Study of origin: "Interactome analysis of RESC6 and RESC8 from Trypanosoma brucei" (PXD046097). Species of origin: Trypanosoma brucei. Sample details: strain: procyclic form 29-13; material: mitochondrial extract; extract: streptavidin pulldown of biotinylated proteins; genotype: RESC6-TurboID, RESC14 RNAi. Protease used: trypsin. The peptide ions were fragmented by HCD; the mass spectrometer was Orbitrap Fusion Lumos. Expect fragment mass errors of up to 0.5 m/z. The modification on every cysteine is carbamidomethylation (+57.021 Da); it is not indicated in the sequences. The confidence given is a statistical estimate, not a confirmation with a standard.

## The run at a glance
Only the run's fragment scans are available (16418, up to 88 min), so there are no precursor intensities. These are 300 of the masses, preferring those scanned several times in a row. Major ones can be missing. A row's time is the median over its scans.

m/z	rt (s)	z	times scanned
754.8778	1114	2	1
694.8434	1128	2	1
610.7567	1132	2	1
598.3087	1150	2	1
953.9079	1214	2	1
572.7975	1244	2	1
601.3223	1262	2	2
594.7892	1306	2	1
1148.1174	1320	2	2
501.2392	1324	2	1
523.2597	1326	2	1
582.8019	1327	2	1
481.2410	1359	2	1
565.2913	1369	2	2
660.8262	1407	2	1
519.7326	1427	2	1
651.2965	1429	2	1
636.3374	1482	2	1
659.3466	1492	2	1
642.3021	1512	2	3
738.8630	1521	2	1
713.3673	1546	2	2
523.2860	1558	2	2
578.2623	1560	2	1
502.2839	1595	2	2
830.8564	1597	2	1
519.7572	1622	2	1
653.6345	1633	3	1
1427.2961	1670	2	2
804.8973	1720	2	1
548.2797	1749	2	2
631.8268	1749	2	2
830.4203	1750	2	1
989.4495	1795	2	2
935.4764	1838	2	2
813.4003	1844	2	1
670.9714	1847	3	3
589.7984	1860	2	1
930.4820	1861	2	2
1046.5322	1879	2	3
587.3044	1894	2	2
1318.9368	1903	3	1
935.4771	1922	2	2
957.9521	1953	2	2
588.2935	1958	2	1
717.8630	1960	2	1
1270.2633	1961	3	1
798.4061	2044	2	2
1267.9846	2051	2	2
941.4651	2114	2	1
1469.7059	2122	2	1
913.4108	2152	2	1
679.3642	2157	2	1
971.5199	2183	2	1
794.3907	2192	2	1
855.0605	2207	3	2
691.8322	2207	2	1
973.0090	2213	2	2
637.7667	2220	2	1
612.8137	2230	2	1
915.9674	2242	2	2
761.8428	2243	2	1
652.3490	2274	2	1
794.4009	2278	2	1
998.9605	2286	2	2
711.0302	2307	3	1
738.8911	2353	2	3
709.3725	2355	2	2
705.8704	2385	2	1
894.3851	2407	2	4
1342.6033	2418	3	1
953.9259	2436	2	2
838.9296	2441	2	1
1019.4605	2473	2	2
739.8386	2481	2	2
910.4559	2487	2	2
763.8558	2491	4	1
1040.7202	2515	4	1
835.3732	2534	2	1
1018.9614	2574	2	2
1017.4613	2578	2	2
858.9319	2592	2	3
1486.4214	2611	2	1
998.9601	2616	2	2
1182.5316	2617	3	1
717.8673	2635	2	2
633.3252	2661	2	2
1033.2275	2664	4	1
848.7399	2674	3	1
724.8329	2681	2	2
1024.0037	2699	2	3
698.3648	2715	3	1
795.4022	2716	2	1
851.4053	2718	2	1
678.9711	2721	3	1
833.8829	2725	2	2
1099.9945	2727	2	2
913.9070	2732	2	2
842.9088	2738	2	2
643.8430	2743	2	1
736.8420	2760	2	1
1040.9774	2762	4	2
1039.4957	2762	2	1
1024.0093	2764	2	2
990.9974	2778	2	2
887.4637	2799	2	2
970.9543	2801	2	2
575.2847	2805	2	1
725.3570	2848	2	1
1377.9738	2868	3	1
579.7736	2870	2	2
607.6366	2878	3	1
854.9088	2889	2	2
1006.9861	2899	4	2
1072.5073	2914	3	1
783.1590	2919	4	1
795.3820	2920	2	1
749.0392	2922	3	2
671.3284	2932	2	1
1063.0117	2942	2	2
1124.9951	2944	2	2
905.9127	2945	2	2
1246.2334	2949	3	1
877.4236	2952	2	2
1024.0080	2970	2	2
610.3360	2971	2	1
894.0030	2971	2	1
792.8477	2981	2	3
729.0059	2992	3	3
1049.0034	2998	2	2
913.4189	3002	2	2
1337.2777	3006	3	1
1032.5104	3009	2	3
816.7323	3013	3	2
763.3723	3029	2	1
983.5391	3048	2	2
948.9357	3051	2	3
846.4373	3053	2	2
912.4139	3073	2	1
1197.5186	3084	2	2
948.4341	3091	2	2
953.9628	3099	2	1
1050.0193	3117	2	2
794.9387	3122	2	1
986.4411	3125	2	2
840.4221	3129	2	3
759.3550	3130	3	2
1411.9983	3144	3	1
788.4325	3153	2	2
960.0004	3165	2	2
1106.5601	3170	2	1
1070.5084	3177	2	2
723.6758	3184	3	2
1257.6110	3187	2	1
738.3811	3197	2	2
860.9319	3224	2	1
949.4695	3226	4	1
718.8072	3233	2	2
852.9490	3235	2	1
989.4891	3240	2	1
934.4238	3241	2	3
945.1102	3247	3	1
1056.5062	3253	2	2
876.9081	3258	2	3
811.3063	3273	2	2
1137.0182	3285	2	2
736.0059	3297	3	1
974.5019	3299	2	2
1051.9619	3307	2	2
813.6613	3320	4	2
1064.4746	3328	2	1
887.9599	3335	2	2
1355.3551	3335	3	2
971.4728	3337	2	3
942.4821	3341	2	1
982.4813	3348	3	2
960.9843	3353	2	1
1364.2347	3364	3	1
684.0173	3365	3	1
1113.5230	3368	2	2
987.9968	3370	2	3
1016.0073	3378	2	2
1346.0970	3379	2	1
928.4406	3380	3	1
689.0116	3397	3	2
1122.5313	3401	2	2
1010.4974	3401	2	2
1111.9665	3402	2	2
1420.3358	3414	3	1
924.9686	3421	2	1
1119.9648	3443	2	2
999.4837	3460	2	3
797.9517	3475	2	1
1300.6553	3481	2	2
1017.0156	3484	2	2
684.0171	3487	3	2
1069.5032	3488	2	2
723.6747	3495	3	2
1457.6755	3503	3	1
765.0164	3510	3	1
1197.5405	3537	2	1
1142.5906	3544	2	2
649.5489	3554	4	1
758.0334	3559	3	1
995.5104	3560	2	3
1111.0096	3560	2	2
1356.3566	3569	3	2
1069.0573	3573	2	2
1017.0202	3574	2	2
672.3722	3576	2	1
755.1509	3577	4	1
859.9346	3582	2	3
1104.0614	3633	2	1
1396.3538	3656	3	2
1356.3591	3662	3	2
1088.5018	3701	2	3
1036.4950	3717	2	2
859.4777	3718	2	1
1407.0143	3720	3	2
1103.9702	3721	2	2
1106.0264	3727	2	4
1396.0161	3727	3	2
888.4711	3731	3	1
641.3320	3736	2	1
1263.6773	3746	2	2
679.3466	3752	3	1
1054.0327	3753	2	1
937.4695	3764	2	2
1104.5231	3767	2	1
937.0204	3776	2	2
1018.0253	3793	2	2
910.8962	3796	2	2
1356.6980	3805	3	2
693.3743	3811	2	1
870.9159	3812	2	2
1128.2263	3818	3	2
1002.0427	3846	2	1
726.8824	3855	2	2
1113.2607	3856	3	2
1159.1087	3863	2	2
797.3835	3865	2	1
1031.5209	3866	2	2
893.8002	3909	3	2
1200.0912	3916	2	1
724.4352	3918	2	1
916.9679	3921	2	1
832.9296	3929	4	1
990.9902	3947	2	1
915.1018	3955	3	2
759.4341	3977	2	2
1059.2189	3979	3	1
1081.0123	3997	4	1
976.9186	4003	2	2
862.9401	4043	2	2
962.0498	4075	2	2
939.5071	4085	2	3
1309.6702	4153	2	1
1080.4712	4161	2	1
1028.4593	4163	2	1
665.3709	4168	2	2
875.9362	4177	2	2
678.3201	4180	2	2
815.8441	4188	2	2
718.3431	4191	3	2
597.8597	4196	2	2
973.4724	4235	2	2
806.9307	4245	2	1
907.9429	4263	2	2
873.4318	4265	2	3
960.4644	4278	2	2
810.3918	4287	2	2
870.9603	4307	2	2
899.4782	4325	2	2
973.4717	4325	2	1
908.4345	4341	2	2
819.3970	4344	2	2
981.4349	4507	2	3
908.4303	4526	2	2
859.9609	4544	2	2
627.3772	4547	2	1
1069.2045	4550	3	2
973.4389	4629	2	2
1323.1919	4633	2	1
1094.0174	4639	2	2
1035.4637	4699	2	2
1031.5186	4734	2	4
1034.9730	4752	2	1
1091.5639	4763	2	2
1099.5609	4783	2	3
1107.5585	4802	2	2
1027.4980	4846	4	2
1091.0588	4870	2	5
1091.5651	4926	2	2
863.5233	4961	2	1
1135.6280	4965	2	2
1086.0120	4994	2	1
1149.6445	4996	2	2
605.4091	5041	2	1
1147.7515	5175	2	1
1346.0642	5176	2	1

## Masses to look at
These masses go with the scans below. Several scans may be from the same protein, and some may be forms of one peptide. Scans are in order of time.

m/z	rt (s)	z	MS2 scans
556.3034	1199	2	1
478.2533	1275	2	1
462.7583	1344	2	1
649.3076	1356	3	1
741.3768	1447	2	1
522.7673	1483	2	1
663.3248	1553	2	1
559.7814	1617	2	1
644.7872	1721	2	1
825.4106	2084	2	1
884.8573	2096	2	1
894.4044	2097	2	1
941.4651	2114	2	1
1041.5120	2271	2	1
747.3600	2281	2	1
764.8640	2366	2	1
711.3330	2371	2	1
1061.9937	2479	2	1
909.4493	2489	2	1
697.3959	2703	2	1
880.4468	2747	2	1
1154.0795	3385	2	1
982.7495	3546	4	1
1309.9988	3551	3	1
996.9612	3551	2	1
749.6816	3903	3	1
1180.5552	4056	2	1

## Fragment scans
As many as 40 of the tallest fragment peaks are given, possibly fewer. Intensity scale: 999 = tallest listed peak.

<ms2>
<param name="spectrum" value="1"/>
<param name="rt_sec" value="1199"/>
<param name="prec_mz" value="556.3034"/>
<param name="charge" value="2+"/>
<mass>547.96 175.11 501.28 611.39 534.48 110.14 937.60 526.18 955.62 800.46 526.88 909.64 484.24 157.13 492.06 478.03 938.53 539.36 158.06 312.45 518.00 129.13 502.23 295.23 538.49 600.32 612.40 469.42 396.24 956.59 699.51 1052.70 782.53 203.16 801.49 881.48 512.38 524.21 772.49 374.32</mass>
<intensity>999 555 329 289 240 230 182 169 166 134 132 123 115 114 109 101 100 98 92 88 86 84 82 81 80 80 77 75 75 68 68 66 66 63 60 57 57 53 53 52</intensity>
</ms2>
Peak identities: 175.11 (y1 +R), 512.38 (y4 +VTH), 611.39 (y5 +V), 955.62 (y9), 501.28 (b5), 600.32 (b6 +V), 699.51 (b7 +V), 800.46 (b8 +T), 937.60 (b9 +H), 157.13 (y1-18), 295.23 (y2-17), 396.24 (y3-17), 881.48 (y8-17), 484.24 (b5-17), 782.53 (b8-18), 129.13 (a1), 772.49 (a8), 110.14 (immonium H), 502.23 (b5 M+1), 612.40 (y5 M+1), 801.49 (b8 M+1), 956.59 (y9 M+1)
Possible peptides:
* RGATDVVTHR, high
From: Enoyl-CoA hydratase/isomerase domain-containing protein (Tb11.01.1910, Q383R4)

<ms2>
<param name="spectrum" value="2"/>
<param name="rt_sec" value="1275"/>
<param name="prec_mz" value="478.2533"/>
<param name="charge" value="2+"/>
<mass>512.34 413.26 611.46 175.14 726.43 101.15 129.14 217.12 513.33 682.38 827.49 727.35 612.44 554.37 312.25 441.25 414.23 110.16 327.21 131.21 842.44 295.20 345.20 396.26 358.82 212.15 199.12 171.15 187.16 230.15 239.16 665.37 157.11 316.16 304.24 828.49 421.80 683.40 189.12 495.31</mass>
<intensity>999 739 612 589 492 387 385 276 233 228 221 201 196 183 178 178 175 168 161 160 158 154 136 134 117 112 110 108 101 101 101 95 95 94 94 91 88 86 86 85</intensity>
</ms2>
Against scan 1, the neutral mass is about 156.10 Da lighter. Recurring here: that scan's y1, y4 and y5. Moved by the same mass: that scan's b5 to 345.20 (b4 here).
Peak identities: 175.14 (y1 +R), 312.25 (y2 +H), 413.26 (y3 +T), 512.34 (y4 +V), 611.46 (y5 +V), 726.43 (y6 +D), 827.49 (y7 +T), 129.14 (b2 +GA), 230.15 (b3 +T), 345.20 (b4 +D), 157.11 (y1-18), 295.20 (y2-17), 396.26 (y3-17), 495.31 (y4-17), 212.15 (b3-18), 327.21 (b4-18), 101.15 (a2), 110.16 (immonium H), 414.23 (y3 M+1), 513.33 (y4 M+1), 612.44 (y5 M+1), 727.35 (y6 M+1), 828.49 (y7 M+1)
Possible peptides:
* GATDVVTHR, high
From: Enoyl-CoA hydratase/isomerase domain-containing protein (Tb11.01.1910, Q383R4)

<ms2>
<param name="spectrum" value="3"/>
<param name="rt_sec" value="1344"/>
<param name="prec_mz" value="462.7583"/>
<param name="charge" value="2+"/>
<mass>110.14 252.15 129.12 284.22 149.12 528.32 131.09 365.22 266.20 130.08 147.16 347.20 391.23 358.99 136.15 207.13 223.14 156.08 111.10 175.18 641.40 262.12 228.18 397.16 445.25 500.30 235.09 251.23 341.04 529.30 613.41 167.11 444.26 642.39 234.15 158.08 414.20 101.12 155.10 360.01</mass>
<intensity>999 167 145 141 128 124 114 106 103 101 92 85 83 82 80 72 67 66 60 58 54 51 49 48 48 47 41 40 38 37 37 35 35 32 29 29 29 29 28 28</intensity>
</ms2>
Peak identities: 147.16 (y1 +K), 284.22 (y2 +H), 397.16 (y3 +I), 252.15 (b2 +HN), 365.22 (b3 +L), 528.32 (b4 +Y), 641.40 (b5 +I), 129.12 (y1-18), 266.20 (y2-18), 234.15 (b2-18), 235.09 (b2-17), 347.20 (b3-18), 500.30 (a4), 613.41 (a5), 136.15 (immonium Y), 529.30 (b4 M+1)
Possible peptides:
* HNLYIHK, high
From: Uncharacterized protein (Tb11.01.3490, Q383B8)

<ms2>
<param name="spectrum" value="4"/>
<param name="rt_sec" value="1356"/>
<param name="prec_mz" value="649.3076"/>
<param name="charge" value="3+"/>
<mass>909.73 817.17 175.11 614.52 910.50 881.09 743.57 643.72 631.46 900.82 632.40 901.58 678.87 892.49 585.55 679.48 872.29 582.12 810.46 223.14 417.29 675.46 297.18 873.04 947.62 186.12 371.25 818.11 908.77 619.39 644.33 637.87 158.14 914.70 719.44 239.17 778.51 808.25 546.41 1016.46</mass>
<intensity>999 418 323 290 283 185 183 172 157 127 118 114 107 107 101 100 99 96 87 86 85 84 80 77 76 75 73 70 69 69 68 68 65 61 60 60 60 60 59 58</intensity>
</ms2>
Peak identities: 175.11 (y1 +R), 417.29 (y3 +LE), 546.41 (y4 +E), 675.46 (y5 +E), 614.52 (y10^2), 678.87 (y11^2 +E), 743.57 (y12^2 +E), 817.17 (y13^2 +F), 881.09 (y14^2 +Q), 909.73 (y15^2 +G), 186.12 (b2 +KG), 719.44 (b6), 1016.46 (y8-17), 297.18 (b3-17), 643.72 (p-18^3)
Possible peptides:
* KGQFEEGHSRDEELER, high
From: Enoyl-CoA hydratase/isomerase domain-containing protein (Tb11.01.1910, Q383R4)

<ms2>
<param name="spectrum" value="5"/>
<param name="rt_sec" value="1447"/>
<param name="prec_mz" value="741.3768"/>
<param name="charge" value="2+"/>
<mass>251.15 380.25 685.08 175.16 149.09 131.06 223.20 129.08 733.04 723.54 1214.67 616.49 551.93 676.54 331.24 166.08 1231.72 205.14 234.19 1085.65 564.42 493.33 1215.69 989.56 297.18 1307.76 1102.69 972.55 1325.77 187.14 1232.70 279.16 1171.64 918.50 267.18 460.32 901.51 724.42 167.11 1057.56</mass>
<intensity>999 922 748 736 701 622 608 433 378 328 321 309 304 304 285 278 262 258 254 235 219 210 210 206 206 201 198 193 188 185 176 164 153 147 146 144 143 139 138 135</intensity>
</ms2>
Peak identities: 175.16 (y1 +R), 331.24 (y2 +R), 460.32 (y3 +E), 918.50 (y7), 989.56 (y8 +A), 1102.69 (y9 +L), 551.93 (y9^2), 1231.72 (y10 +E), 616.49 (y10^2), 685.08 (y11^2 +H), 251.15 (b2 +LH), 380.25 (b3 +E), 493.33 (b4 +L), 564.42 (b5 +A), 1307.76 (b11), 901.51 (y7-17), 972.55 (y8-17), 1085.65 (y9-17), 234.19 (b2-17), 223.20 (a2), 1232.70 (y10 M+1)
Possible peptides:
* LHELAAEEEERR, high
From: Protein arginine methyltransferase NDUFAF7 (Tb07.28B13.750, Q57WE9)

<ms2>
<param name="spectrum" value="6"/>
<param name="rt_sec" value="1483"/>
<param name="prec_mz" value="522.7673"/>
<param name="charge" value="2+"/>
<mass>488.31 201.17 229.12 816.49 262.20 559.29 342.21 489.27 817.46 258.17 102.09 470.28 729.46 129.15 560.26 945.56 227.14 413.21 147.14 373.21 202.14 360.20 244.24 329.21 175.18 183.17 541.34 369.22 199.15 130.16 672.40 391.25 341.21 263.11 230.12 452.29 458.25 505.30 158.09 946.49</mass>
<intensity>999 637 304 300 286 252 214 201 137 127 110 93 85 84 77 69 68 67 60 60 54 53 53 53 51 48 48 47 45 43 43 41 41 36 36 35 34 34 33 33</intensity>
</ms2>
Peak identities: 147.14 (y1 +K), 262.20 (y2 +D), 391.25 (y3 +E), 488.31 (y4 +P), 559.29 (y5 +A), 672.40 (y6 +L), 729.46 (y7 +G), 816.49 (y8 +S), 945.56 (y9 +E), 229.12 (b2 +VE), 129.15 (y1-18), 244.24 (y2-18), 470.28 (y4-18), 541.34 (y5-18), 201.17 (a2), 458.25 (a5), 489.27 (y4 M+1), 560.26 (y5 M+1), 817.46 (y8 M+1), 946.49 (y9 M+1)
Possible peptides:
* VESGLAPEDK, high
From: RanBP2-type domain-containing protein (Tb10.70.1120, Q38B22)

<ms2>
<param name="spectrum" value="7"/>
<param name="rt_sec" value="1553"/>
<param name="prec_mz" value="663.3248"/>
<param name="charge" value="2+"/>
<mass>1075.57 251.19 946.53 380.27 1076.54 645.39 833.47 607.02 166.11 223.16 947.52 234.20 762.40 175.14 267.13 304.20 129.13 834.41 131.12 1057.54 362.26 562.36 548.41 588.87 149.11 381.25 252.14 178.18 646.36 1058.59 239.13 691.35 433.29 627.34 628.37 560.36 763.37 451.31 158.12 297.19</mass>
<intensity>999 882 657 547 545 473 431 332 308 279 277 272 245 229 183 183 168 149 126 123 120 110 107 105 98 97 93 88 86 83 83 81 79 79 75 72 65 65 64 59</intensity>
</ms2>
Against scan 5, the neutral mass is about 156.10 Da lighter. Recurring here: that scan's b2, b3 and y1. Shifted by that mass: scan 5's y3 to 304.20 (y2 here), y7 to 762.40 (y6 here), y8 to 833.47 (y7 here), y9 to 946.53 (y8 here), y10 to 1075.57 (y9 here).
Peak identities: 175.14 (y1 +R), 304.20 (y2 +E), 433.29 (y3 +E), 562.36 (y4 +E), 691.35 (y5 +E), 762.40 (y6 +A), 833.47 (y7 +A), 946.53 (y8 +L), 1075.57 (y9 +E), 607.02 (y10^2 +H), 251.19 (b2 +LH), 380.27 (b3 +E), 158.12 (y1-17), 1057.54 (y9-18), 234.20 (b2-17), 362.26 (b3-18), 223.16 (a2), 381.25 (b3 M+1), 763.37 (y6 M+1), 834.41 (y7 M+1), 947.52 (y8 M+1), 1058.59 (y9-18 M+1), 1076.54 (y9 M+1)
Possible peptides:
* LHELAAEEEER, high
From: Protein arginine methyltransferase NDUFAF7 (Tb07.28B13.750, Q57WE9)

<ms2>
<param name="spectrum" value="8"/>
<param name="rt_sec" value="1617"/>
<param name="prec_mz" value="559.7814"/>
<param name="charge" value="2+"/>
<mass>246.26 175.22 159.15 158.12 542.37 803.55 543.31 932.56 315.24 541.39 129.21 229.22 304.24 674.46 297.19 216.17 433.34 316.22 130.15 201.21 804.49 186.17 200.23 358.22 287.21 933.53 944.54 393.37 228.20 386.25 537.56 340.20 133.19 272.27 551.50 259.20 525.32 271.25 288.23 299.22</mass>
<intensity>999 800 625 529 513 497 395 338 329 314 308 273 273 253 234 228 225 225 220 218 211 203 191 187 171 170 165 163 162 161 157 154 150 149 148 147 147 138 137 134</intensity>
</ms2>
Peak identities: 175.22 (y1 +R), 304.24 (y2 +E), 433.34 (y3 +E), 674.46 (y5 +IK), 803.55 (y6 +E), 932.56 (y7 +E), 316.22 (b2 +WE), 944.54 (b7), 287.21 (y2-17), 299.22 (b2-17), 804.49 (y6 M+1), 933.53 (y7 M+1)
Possible peptides:
* WEEIKEER, high
From: Enoyl-CoA hydratase/isomerase domain-containing protein (Tb11.01.1910, Q383R4)

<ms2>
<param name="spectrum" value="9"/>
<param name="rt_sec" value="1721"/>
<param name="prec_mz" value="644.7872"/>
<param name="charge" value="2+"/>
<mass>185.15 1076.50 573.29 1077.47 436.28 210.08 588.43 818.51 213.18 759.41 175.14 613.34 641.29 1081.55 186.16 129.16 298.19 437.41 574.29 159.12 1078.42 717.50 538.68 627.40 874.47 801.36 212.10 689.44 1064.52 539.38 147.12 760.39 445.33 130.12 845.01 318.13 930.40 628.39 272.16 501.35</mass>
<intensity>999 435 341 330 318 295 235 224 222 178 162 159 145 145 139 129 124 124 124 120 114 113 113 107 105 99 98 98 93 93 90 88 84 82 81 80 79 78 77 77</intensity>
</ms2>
Peak identities: 147.12 (y1 +K), 436.28 (y3 +CE), 573.29 (y4 +H), 759.41 (y5 +W), 874.47 (y6 +D), 1076.50 (y8 +SD), 588.43 (y9^2 +V), 213.18 (b2 +LV), 129.16 (y1-18), 185.15 (a2), 272.16 (a3), 159.12 (immonium W), 437.41 (y3 M+1), 574.29 (y4 M+1), 760.39 (y5 M+1), 1077.47 (y8 M+1)
Possible peptides:
* LVSDDWHCEK, high
From: RanBP2-type domain-containing protein (Tb10.70.1120, Q38B22)

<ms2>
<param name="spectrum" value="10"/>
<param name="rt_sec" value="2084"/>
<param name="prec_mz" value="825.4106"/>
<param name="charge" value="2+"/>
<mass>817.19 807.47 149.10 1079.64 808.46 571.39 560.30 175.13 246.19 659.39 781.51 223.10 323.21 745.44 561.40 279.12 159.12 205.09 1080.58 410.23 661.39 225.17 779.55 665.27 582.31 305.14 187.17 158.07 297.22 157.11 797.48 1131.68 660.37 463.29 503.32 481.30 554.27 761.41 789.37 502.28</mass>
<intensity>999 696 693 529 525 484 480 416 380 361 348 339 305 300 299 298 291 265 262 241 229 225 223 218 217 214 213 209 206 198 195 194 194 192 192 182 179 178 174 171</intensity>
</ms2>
Peak identities: 175.13 (y1 +R), 1079.64 (y9), 571.39 (b5), 1131.68 (b10), 157.11 (y1-18), 158.07 (y1-17), 502.28 (y4-17), 661.39 (y5-18), 554.27 (b5-17), 1080.58 (y9 M+1)
Possible peptides:
* RLVSDSTVLCPSCR, low
From: RanBP2-type domain-containing protein (Tb10.70.1120, Q38B22), if the peptide is right

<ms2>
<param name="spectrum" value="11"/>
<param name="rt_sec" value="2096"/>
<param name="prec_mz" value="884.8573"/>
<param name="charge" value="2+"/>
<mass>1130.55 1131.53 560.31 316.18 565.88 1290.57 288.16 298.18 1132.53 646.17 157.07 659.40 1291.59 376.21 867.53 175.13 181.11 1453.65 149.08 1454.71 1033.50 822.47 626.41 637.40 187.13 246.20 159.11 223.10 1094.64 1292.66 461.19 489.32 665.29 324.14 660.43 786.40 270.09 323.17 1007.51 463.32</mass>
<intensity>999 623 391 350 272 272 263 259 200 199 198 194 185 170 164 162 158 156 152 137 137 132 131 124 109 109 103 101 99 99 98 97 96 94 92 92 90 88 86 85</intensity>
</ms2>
Peak identities: 175.13 (y1 +R), 376.21 (y3 +NS), 489.32 (y4 +I), 626.41 (y5 +H), 786.40 (y6 +C), 1033.50 (y8 +SC), 1130.55 (y9 +P), 565.88 (y9^2), 1290.57 (y10 +C), 1453.65 (y11 +Y), 316.18 (b2 +EW), 157.07 (y1-18), 298.18 (b2-18), 461.19 (b3-18), 288.16 (a2), 159.11 (immonium W), 1131.53 (y9 M+1), 1291.59 (y10 M+1), 1454.71 (y11 M+1)
Possible peptides:
* EWYCPSCCHINSR, high
From: RanBP2-type domain-containing protein (Tb10.70.1120, Q38B22)

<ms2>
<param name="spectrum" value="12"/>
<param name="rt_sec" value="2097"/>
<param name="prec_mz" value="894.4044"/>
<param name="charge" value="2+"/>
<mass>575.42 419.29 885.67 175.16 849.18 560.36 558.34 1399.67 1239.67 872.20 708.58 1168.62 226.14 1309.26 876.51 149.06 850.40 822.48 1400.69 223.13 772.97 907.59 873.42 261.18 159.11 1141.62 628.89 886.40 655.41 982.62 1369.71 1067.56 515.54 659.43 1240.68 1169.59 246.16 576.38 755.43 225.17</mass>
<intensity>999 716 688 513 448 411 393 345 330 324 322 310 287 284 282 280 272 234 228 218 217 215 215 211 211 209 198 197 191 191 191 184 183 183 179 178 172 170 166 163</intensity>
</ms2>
Peak identities: 175.16 (y1 +R), 419.29 (y3 +PF), 575.42 (y4 +R), 628.89 (y10^2), 772.97 (y12^2 +QC), 822.48 (y13^2 +V), 1369.71 (b12), 558.34 (y4-17), 907.59 (y7-17), 1067.56 (y8-17), 1399.67 (y11-17), 226.14 (b3-18), 885.67 (p-18^2), 576.38 (y4 M+1), 1400.69 (y11-17 M+1)
Possible peptides:
* GSVQCATCYADRPFR, high
From: RanBP2-type domain-containing protein (Tb10.70.1120, Q38B22)

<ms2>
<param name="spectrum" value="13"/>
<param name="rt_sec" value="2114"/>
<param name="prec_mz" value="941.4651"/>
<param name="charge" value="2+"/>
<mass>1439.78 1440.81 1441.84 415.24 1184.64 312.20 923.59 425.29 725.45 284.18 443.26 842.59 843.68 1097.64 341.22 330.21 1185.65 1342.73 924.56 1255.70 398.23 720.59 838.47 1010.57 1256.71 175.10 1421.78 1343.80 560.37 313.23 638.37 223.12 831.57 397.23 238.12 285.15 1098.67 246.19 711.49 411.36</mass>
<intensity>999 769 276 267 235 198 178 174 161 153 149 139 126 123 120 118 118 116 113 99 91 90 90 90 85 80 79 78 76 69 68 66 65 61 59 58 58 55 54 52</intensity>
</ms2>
Peak identities: 175.10 (y1 +R), 638.37 (y6), 725.45 (y7 +S), 838.47 (y8 +L), 1010.57 (y10 +AT), 1097.64 (y11 +S), 1184.64 (y12 +S), 1255.70 (y13 +A), 1342.73 (y14 +S), 1439.78 (y15 +P), 720.59 (y15^2), 330.21 (b5), 443.26 (b6 +L), 1421.78 (y15-18), 711.49 (y15-18^2), 312.20 (b5-18), 425.29 (b6-18), 415.24 (a6), 1098.67 (y11 M+1), 1185.65 (y12 M+1), 1256.71 (y13 M+1), 1343.80 (y14 M+1), 1440.81 (y15 M+1)
Possible peptides:
* SGAGGLPSASSATLSSSSTTR, high
From: Enoyl-CoA hydratase/isomerase domain-containing protein (Tb11.01.1910, Q383R4)

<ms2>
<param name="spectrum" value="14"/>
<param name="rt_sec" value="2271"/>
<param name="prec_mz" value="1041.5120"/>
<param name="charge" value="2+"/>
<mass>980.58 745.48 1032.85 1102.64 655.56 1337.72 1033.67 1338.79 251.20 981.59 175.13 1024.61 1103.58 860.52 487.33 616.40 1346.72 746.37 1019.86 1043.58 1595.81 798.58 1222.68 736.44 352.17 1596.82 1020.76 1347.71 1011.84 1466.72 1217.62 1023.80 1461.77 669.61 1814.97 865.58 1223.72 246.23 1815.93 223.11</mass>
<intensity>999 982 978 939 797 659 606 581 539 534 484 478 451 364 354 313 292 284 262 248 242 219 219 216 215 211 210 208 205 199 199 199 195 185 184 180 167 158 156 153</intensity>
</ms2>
Peak identities: 175.13 (y1 +R), 246.23 (y2 +A), 487.33 (y4 +QL), 616.40 (y5 +E), 745.48 (y6 +E), 860.52 (y7 +D), 1102.64 (y9 +LE), 1217.62 (y10 +D), 1346.72 (y11 +E), 1461.77 (y12 +D), 251.20 (b2 +LH), 352.17 (b3 +T), 736.44 (b6 +LRD), 865.58 (b7 +E), 980.58 (b8 +D), 1222.68 (b10 +LE), 1337.72 (b11 +D), 669.61 (b11^2), 1466.72 (b12 +E), 1595.81 (b13 +E), 798.58 (b13^2), 1814.97 (y15-17), 223.11 (a2), 1032.85 (p-18^2), 746.37 (y6 M+1), 981.59 (b8 M+1), 1103.58 (y9 M+1), 1223.72 (b10 M+1), 1338.79 (b11 M+1), 1347.71 (y11 M+1), 1596.82 (b13 M+1), 1815.93 (y15-17 M+1)
Possible peptides:
* LHTLRDEDLEDEEQLAR, high
From: RanBP2-type domain-containing protein (Tb10.70.1120, Q38B22)

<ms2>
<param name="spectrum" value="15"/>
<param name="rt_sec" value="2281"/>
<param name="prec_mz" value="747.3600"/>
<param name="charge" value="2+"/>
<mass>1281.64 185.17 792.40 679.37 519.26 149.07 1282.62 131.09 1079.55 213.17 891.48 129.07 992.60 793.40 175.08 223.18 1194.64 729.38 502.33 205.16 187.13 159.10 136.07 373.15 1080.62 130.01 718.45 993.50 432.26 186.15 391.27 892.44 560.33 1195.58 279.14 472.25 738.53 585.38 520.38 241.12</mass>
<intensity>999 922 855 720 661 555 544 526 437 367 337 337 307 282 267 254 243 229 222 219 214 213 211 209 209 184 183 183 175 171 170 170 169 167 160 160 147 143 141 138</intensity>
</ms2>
Peak identities: 175.08 (y1 +R), 519.26 (y4 +PSC), 679.37 (y5 +C), 792.40 (y6 +L), 891.48 (y7 +V), 992.60 (y8 +T), 1079.55 (y9 +S), 1194.64 (y10 +D), 1281.64 (y11 +S), 213.17 (b2 +LV), 502.33 (b5 +SDS), 585.38 (b6-18), 185.17 (a2), 738.53 (p-18^2), 520.38 (y4 M+1), 793.40 (y6 M+1), 892.44 (y7 M+1), 993.50 (y8 M+1), 1080.62 (y9 M+1), 1195.58 (y10 M+1), 1282.62 (y11 M+1)
Possible peptides:
* LVSDSTVLCPSCR, high
From: RanBP2-type domain-containing protein (Tb10.70.1120, Q38B22)

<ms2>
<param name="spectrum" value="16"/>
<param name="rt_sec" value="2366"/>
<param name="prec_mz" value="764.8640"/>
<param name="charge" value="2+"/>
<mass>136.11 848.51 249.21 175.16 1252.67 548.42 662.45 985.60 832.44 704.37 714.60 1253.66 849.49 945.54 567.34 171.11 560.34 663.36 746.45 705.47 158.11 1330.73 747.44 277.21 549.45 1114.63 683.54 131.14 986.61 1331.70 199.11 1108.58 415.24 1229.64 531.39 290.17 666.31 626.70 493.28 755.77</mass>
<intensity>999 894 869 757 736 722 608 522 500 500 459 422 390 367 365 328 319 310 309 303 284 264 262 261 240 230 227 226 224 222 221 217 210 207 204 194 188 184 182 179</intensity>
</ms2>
Peak identities: 175.16 (y1 +R), 290.17 (y2 +D), 567.34 (y4 +YN), 704.37 (y5 +H), 832.44 (y6 +Q), 945.54 (y7 +L), 1108.58 (y8 +Y), 1252.67 (y10 +GS), 683.54 (y11^2 +L), 277.21 (b2 +YL), 158.11 (y1-17), 249.21 (a2), 755.77 (p-18^2), 1253.66 (y10 M+1)
Possible peptides:
* YLGSYLQHYNDR, high
From: Uncharacterized protein (Tb11.01.3490, Q383B8)

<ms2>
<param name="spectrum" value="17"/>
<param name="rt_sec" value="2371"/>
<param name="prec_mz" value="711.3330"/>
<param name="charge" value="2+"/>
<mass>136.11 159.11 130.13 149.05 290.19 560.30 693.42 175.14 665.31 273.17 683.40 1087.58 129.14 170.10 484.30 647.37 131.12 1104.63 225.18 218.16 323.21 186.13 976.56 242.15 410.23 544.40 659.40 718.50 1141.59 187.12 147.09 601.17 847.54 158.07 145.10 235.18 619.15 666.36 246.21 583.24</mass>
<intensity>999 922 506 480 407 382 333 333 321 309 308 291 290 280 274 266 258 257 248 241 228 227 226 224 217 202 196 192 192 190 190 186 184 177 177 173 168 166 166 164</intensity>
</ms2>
Peak identities: 147.09 (y1 +K), 484.30 (y4 +HSL), 718.50 (y6 +SF), 847.54 (y7 +E), 976.56 (y8 +E), 1104.63 (y9 +Q), 129.14 (y1-18), 130.13 (y1-17), 242.15 (y2-18), 1087.58 (y9-17), 290.19 (a2)
Possible peptides:
* WMQEESFHSLK, high
From: Protein arginine methyltransferase NDUFAF7 (Tb07.28B13.750, Q57WE9)

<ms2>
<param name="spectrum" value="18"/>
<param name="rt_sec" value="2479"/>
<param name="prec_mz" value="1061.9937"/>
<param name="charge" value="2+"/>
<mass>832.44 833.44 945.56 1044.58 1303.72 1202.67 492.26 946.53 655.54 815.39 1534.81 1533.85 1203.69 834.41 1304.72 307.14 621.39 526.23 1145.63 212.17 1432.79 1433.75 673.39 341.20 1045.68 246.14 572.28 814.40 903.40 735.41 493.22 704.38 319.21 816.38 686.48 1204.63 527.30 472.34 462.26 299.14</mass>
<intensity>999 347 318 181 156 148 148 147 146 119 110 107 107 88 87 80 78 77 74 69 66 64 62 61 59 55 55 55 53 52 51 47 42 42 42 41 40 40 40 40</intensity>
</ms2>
Peak identities: 307.14 (y2 +CK), 492.26 (y4 +GQ), 621.39 (y5 +E), 735.41 (y6 +N), 832.44 (y7 +P), 945.56 (y8 +L), 1044.58 (y9 +V), 1145.63 (y10 +T), 1202.67 (y11 +G), 1303.72 (y12 +T), 1432.79 (y13 +E), 1533.85 (y14 +T), 814.40 (y7-18), 815.39 (y7-17), 212.17 (b3-18), 299.14 (b4-18), 572.28 (b6-18), 673.39 (b7-18), 903.40 (b9-18), 493.22 (y4 M+1), 816.38 (y7-17 M+1), 833.44 (y7 M+1), 946.53 (y8 M+1), 1045.68 (y9 M+1), 1203.69 (y11 M+1), 1304.72 (y12 M+1), 1433.75 (y13 M+1), 1534.81 (y14 M+1)
Possible peptides:
* GTASCLTETGTVLPNEGQCK, high
From: RanBP2-type domain-containing protein (Tb10.70.1120, Q38B22)

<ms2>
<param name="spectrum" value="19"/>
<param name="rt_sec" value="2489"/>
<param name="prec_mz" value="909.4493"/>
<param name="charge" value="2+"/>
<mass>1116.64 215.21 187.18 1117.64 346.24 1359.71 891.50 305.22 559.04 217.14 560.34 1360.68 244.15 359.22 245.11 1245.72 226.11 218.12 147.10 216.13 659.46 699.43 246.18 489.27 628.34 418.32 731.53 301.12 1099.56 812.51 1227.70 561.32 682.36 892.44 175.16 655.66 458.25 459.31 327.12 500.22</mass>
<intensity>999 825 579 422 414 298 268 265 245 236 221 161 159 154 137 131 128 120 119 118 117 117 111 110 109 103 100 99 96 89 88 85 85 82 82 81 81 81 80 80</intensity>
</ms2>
Peak identities: 147.10 (y1 +K), 305.22 (y3 +SA), 418.32 (y4 +L), 489.27 (y5 +A), 731.53 (y7 +NQ), 891.50 (y8 +C), 1116.64 (y10 +PQ), 559.04 (y10^2), 1245.72 (y11 +E), 1359.71 (y12 +N), 215.21 (b2 +TI), 346.24 (b3 +M), 459.31 (b4 +I), 1099.56 (y10-17), 1227.70 (y11-18), 187.18 (a2), 892.44 (y8 M+1), 1117.64 (y10 M+1), 1360.68 (y12 M+1)
Possible peptides:
* TIMINEPQCNQALSAK, high
From: Enoyl-CoA hydratase/isomerase domain-containing protein (Tb11.01.1910, Q383R4)

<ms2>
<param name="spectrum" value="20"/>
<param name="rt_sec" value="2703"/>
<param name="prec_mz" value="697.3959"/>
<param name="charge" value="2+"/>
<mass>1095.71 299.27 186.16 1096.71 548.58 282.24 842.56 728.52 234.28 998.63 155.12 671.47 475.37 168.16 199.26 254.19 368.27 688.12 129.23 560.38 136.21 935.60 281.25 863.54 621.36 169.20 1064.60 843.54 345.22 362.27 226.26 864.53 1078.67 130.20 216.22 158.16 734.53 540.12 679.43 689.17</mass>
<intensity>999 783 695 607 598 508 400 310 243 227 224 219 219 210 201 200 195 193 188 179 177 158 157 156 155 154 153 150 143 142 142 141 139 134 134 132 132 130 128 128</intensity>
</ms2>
Peak identities: 234.28 (y2 +SK), 362.27 (y3 +Q), 475.37 (y4 +L), 671.47 (y6 +PV), 728.52 (y7 +G), 842.56 (y8 +N), 998.63 (y10 +GV), 1095.71 (y11 +P), 548.58 (y11^2), 186.16 (b2 +QG), 299.27 (b3 +L), 129.23 (y1-18), 216.22 (y2-18), 345.22 (y3-17), 1078.67 (y11-17), 168.16 (b2-18), 281.25 (b3-18), 282.24 (b3-17), 158.16 (a2), 368.27 (a4), 843.54 (y8 M+1), 1096.71 (y11 M+1)
Possible peptides:
* QGLPGVNGPVLQSK, high
From: Protein arginine methyltransferase NDUFAF7 (Tb07.28B13.750, Q57WE9)

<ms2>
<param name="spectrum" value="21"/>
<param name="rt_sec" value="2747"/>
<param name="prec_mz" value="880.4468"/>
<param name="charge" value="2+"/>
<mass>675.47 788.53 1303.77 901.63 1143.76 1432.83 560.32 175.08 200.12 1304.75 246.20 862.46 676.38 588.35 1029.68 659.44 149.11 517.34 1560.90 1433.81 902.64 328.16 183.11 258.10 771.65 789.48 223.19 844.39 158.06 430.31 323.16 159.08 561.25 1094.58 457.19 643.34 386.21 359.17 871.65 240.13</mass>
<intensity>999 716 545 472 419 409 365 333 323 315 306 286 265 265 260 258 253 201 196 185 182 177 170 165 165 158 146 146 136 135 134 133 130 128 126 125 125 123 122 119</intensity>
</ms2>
Peak identities: 175.08 (y1 +R), 246.20 (y2 +A), 359.17 (y3 +L), 430.31 (y4 +A), 517.34 (y5 +S), 588.35 (y6 +A), 675.47 (y7 +S), 788.53 (y8 +I), 901.63 (y9 +L), 1029.68 (y10 +Q), 1143.76 (y11 +N), 1303.77 (y12 +C), 1432.83 (y13 +E), 1560.90 (y14 +Q), 200.12 (b2 +AQ), 328.16 (b3 +Q), 457.19 (b4 +E), 183.11 (b2-17), 871.65 (p-18^2), 676.38 (y7 M+1), 789.48 (y8 M+1), 902.64 (y9 M+1), 1304.75 (y12 M+1), 1433.81 (y13 M+1)
Possible peptides:
* AQQECNQLISASALAR, high
From: Uncharacterized protein (Tb05.1P6.140, Q57ZS6)

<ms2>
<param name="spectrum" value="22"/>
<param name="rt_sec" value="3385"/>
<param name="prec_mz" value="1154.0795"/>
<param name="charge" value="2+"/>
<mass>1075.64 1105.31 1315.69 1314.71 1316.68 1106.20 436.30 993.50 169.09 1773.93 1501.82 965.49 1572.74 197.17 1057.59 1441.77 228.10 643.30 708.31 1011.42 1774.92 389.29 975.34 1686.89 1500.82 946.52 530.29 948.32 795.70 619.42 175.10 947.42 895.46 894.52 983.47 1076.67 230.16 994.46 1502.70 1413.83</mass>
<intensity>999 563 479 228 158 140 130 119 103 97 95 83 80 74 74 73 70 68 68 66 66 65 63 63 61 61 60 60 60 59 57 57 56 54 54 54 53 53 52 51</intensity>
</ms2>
Peak identities: 175.10 (y1 +R), 1314.71 (y11), 1413.83 (y12 +V), 1500.82 (y13 +S), 197.17 (b2 +VP), 894.52 (b9), 993.50 (b10 +V), 228.10 (y2-18), 389.29 (b4-18), 169.09 (a2), 708.31 (a7), 965.49 (a10), 1773.93 (a17), 994.46 (b10 M+1)
Possible peptides:
* VPPLQSNASVPTNVSFYEMAR, fairly high
From: Enoyl-CoA hydratase/isomerase domain-containing protein (Tb11.01.1910, Q383R4)

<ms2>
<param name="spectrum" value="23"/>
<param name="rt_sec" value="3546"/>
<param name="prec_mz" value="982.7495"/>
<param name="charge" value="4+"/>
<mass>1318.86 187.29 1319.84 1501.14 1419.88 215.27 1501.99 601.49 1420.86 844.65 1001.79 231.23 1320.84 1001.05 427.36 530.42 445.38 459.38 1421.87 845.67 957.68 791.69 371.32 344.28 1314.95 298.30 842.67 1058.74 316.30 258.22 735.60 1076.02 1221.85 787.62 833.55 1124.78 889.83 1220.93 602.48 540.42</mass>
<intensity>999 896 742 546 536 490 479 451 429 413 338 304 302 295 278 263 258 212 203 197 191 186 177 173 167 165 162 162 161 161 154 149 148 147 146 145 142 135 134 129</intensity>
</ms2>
Peak identities: 459.38 (y4), 530.42 (y5 +A), 601.49 (y6 +A), 787.62 (y8 +SV), 844.65 (y9 +G), 957.68 (y10 +L), 1058.74 (y11 +T), 1221.85 (y12 +Y), 1318.86 (y13 +P), 1419.88 (y14 +T), 1220.93 (y23^2), 1314.95 (y25^2 +ST), 1501.14 (y28^2 +PFQ), 215.27 (b2 +TL), 316.30 (b3 +T), 445.38 (b4 +E), 344.28 (b6^2 +IE), 298.30 (b3-18), 427.36 (b4-18), 540.42 (b5-18), 187.29 (a2), 1001.05 (y19^2 or y28^3), 602.48 (y6 M+1), 845.67 (y9 M+1), 1319.84 (y13 M+1), 1420.86 (y14 M+1)
Possible peptides:
* TLTEIEQLPFQSTHNTSDESHITPYTLGSVAAGVQR, fairly high
From: Enoyl-CoA hydratase/isomerase domain-containing protein (Tb11.01.1910, Q383R4)

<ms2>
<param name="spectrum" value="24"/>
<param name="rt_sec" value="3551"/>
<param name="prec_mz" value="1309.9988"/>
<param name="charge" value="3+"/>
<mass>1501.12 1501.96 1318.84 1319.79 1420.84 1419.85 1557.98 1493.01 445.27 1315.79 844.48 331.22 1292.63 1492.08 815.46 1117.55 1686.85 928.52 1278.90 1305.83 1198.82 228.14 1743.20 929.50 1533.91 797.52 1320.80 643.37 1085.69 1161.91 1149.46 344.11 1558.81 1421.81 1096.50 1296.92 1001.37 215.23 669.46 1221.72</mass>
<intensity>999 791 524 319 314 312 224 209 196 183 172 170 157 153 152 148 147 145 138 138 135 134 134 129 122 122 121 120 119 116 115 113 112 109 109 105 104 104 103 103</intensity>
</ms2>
Same neutral mass as scan 23, in a different charge state and at about the same time. The peaks in common include scan 23's b2, b4, y9, y12, y13, y14 and y28^2.
Peak identities: 844.48 (y9), 1221.72 (y12 +YTL), 1318.84 (y13 +P), 1419.85 (y14 +T), 1001.37 (y19^2), 1501.12 (y28^2), 1161.91 (y32^3), 215.23 (b2 +TL), 445.27 (b4 +TE), 815.46 (b7 +IEQ), 928.52 (b8 +L), 1198.82 (b21^2), 669.46 (b6-18), 797.52 (b7-18), 1296.92 (b23-18^2), 1533.91 (b27-18^2), 1305.83 (b23^2 or y25-18^2), 1319.79 (y13 M+1), 1420.84 (y14 M+1)
Possible peptides:
* TLTEIEQLPFQSTHNTSDESHITPYTLGSVAAGVQR, fairly high
From: Enoyl-CoA hydratase/isomerase domain-containing protein (Tb11.01.1910, Q383R4)

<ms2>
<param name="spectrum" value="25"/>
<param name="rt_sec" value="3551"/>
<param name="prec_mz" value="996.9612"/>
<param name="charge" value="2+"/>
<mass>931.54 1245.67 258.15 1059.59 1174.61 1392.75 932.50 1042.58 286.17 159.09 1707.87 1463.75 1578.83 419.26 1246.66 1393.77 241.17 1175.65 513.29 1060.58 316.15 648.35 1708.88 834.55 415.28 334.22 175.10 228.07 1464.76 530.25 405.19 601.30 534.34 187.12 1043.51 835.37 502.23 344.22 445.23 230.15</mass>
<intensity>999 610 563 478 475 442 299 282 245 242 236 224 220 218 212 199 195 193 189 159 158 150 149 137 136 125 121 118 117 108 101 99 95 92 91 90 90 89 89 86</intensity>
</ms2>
Peak identities: 175.10 (y1 +R), 419.26 (y3 +IM), 534.34 (y4 +D), 648.35 (y5 +N), 834.55 (y7 +SV), 931.54 (y8 +P), 1059.59 (y9 +Q), 1174.61 (y10 +D), 1245.67 (y11 +A), 1392.75 (y12 +F), 1463.75 (y13 +A), 1578.83 (y14 +D), 1707.87 (y15 +E), 286.17 (b2 +WV), 415.28 (b3 +E), 530.25 (b4 +D), 601.30 (b5 +A), 1042.58 (y9-17), 513.29 (b4-17), 258.15 (a2), 502.23 (a4), 835.37 (y7 M+1), 932.50 (y8 M+1), 1043.51 (y9-17 M+1), 1060.58 (y9 M+1), 1175.65 (y10 M+1), 1393.77 (y12 M+1), 1464.76 (y13 M+1), 1708.88 (y15 M+1)
Possible peptides:
* WVEDAFADQPSVNDIMR, high
From: Enoyl-CoA hydratase/isomerase domain-containing protein (Tb11.01.1910, Q383R4)

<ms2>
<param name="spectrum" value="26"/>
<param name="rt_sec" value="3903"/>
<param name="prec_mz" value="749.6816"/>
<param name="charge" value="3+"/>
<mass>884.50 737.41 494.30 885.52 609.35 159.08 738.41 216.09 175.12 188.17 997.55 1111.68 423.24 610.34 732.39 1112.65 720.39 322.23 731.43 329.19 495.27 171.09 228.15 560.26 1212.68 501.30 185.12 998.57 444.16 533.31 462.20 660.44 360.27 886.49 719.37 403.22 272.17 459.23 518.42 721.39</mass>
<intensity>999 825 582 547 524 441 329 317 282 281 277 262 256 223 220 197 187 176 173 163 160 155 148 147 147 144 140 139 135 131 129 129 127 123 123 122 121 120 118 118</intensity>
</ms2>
Peak identities: 175.12 (y1 +R), 322.23 (y2 +F), 423.24 (y3 +T), 494.30 (y4 +A), 609.35 (y5 +D), 737.41 (y6 +Q), 884.50 (y7 +F), 997.55 (y8 +L), 1111.68 (y9 +N), 1212.68 (y10 +T), 216.09 (b2 +NT), 518.42 (b9^2), 719.37 (y6-18), 720.39 (y6-17), 188.17 (a2), 159.08 (immonium W), 495.27 (y4 M+1), 610.34 (y5 M+1), 738.41 (y6 M+1), 885.52 (y7 M+1), 998.57 (y8 M+1), 1112.65 (y9 M+1)
Possible peptides:
* NTWDCSVATTNLFQDATFR, high
From: Uncharacterized protein (Tb11.01.3490, Q383B8)

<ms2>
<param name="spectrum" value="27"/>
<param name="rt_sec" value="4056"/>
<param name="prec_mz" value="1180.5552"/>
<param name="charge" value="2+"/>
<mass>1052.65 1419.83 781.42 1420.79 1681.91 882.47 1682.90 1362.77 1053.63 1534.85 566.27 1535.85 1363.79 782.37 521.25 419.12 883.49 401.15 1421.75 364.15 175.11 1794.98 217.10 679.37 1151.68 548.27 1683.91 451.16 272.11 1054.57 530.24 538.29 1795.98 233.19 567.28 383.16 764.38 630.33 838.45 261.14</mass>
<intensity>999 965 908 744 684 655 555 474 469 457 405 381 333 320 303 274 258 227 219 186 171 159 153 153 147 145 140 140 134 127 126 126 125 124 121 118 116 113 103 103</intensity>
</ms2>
Peak identities: 521.25 (y5), 781.42 (y7 +PY), 882.47 (y8 +T), 1052.65 (y10 +GI), 1151.68 (y11 +V), 1362.77 (y13 +PN), 1419.83 (y14 +G), 1534.85 (y15 +D), 1681.91 (y16 +F), 1794.98 (y17 +I), 419.12 (b4), 566.27 (b5 +F), 679.37 (b6 +I), 764.38 (y7-17), 272.11 (b3-18), 401.15 (b4-18), 548.27 (b5-18), 538.29 (a5), 175.11 (a2 or y1), 567.28 (b5 M+1), 782.37 (y7 M+1), 883.49 (y8 M+1), 1053.63 (y10 M+1), 1363.79 (y13 M+1), 1420.79 (y14 M+1), 1535.85 (y15 M+1), 1682.90 (y16 M+1), 1795.98 (y17 M+1)
Possible peptides:
* DSSEFIFDGPNVGITPYGGMTR, high
From: Enoyl-CoA hydratase/isomerase domain-containing protein (Tb11.01.1910, Q383R4)

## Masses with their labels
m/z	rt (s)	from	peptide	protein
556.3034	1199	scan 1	RGATDVVTHR	Enoyl-CoA hydratase/isomerase domain-containing protein (Q383R4)
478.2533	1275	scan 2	GATDVVTHR	Enoyl-CoA hydratase/isomerase domain-containing protein (Q383R4)
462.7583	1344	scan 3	HNLYIHK	Uncharacterized protein (Q383B8)
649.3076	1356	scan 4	KGQFEEGHSRDEELER	Enoyl-CoA hydratase/isomerase domain-containing protein (Q383R4)
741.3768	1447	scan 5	LHELAAEEEERR	Tb07.28B13.750
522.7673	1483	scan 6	VESGLAPEDK	RanBP2-type domain-containing protein (Q38B22)
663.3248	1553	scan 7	LHELAAEEEER	Tb07.28B13.750
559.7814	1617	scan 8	WEEIKEER	Enoyl-CoA hydratase/isomerase domain-containing protein (Q383R4)
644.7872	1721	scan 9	LVSDDWHCEK	RanBP2-type domain-containing protein (Q38B22)
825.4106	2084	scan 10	RLVSDSTVLCPSCR (uncertain)	RanBP2-type domain-containing protein (Q38B22), if the peptide is right
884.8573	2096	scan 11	EWYCPSCCHINSR	RanBP2-type domain-containing protein (Q38B22)
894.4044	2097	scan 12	GSVQCATCYADRPFR	RanBP2-type domain-containing protein (Q38B22)
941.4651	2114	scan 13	SGAGGLPSASSATLSSSSTTR	Enoyl-CoA hydratase/isomerase domain-containing protein (Q383R4)
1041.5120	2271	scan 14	LHTLRDEDLEDEEQLAR	RanBP2-type domain-containing protein (Q38B22)
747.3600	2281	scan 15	LVSDSTVLCPSCR	RanBP2-type domain-containing protein (Q38B22)
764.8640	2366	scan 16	YLGSYLQHYNDR	Uncharacterized protein (Q383B8)
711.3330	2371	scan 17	WMQEESFHSLK	Tb07.28B13.750
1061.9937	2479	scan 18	GTASCLTETGTVLPNEGQCK	RanBP2-type domain-containing protein (Q38B22)
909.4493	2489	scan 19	TIMINEPQCNQALSAK	Enoyl-CoA hydratase/isomerase domain-containing protein (Q383R4)
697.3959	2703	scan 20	QGLPGVNGPVLQSK	Tb07.28B13.750
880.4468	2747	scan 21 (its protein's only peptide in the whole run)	AQQECNQLISASALAR	Tb05.1P6.140 (rests on one peptide)
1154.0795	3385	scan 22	VPPLQSNASVPTNVSFYEMAR	Enoyl-CoA hydratase/isomerase domain-containing protein (Q383R4)
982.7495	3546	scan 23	TLTEIEQLPFQSTHNTSDESHITPYTLGSVAAGVQR	Enoyl-CoA hydratase/isomerase domain-containing protein (Q383R4)
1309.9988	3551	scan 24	TLTEIEQLPFQSTHNTSDESHITPYTLGSVAAGVQR	Enoyl-CoA hydratase/isomerase domain-containing protein (Q383R4)
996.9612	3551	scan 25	WVEDAFADQPSVNDIMR	Enoyl-CoA hydratase/isomerase domain-containing protein (Q383R4)
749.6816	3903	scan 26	NTWDCSVATTNLFQDATFR	Uncharacterized protein (Q383B8)
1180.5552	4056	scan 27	DSSEFIFDGPNVGITPYGGMTR	Enoyl-CoA hydratase/isomerase domain-containing protein (Q383R4)

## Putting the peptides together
- Scans 1, 2, 4, 8, 13, 19, 22, 23, 24, 25 and 27: 10 peptides of Enoyl-CoA hydratase/isomerase domain-containing protein (Tb11.01.1910, Q383R4). These scans cover residues 258-273, 337-357, 432-453, 551-603, 642-651, 868-875, 982-1002 and 1139-1154 of its 1211 residues.
- Scans 3, 16 and 26: 3 peptides of Uncharacterized protein (Tb11.01.3490, Q383B8). These scans cover residues 37-48, 105-123 and 164-170 of its 238 residues.
- Scans 5, 7, 17 and 20: 4 peptides of Protein arginine methyltransferase NDUFAF7 (Tb07.28B13.750, Q57WE9). These scans cover residues 45-56, 316-326 and 402-415 of its 510 residues.
- Scans 6, 9, 11, 12, 14, 15 and 18: 7 peptides of RanBP2-type domain-containing protein (Tb10.70.1120, Q38B22). These scans cover residues 27-43, 230-257, 285-297, 327-336, 481-500 and 678-687 of its 1003 residues. Scan 10 may belong here too.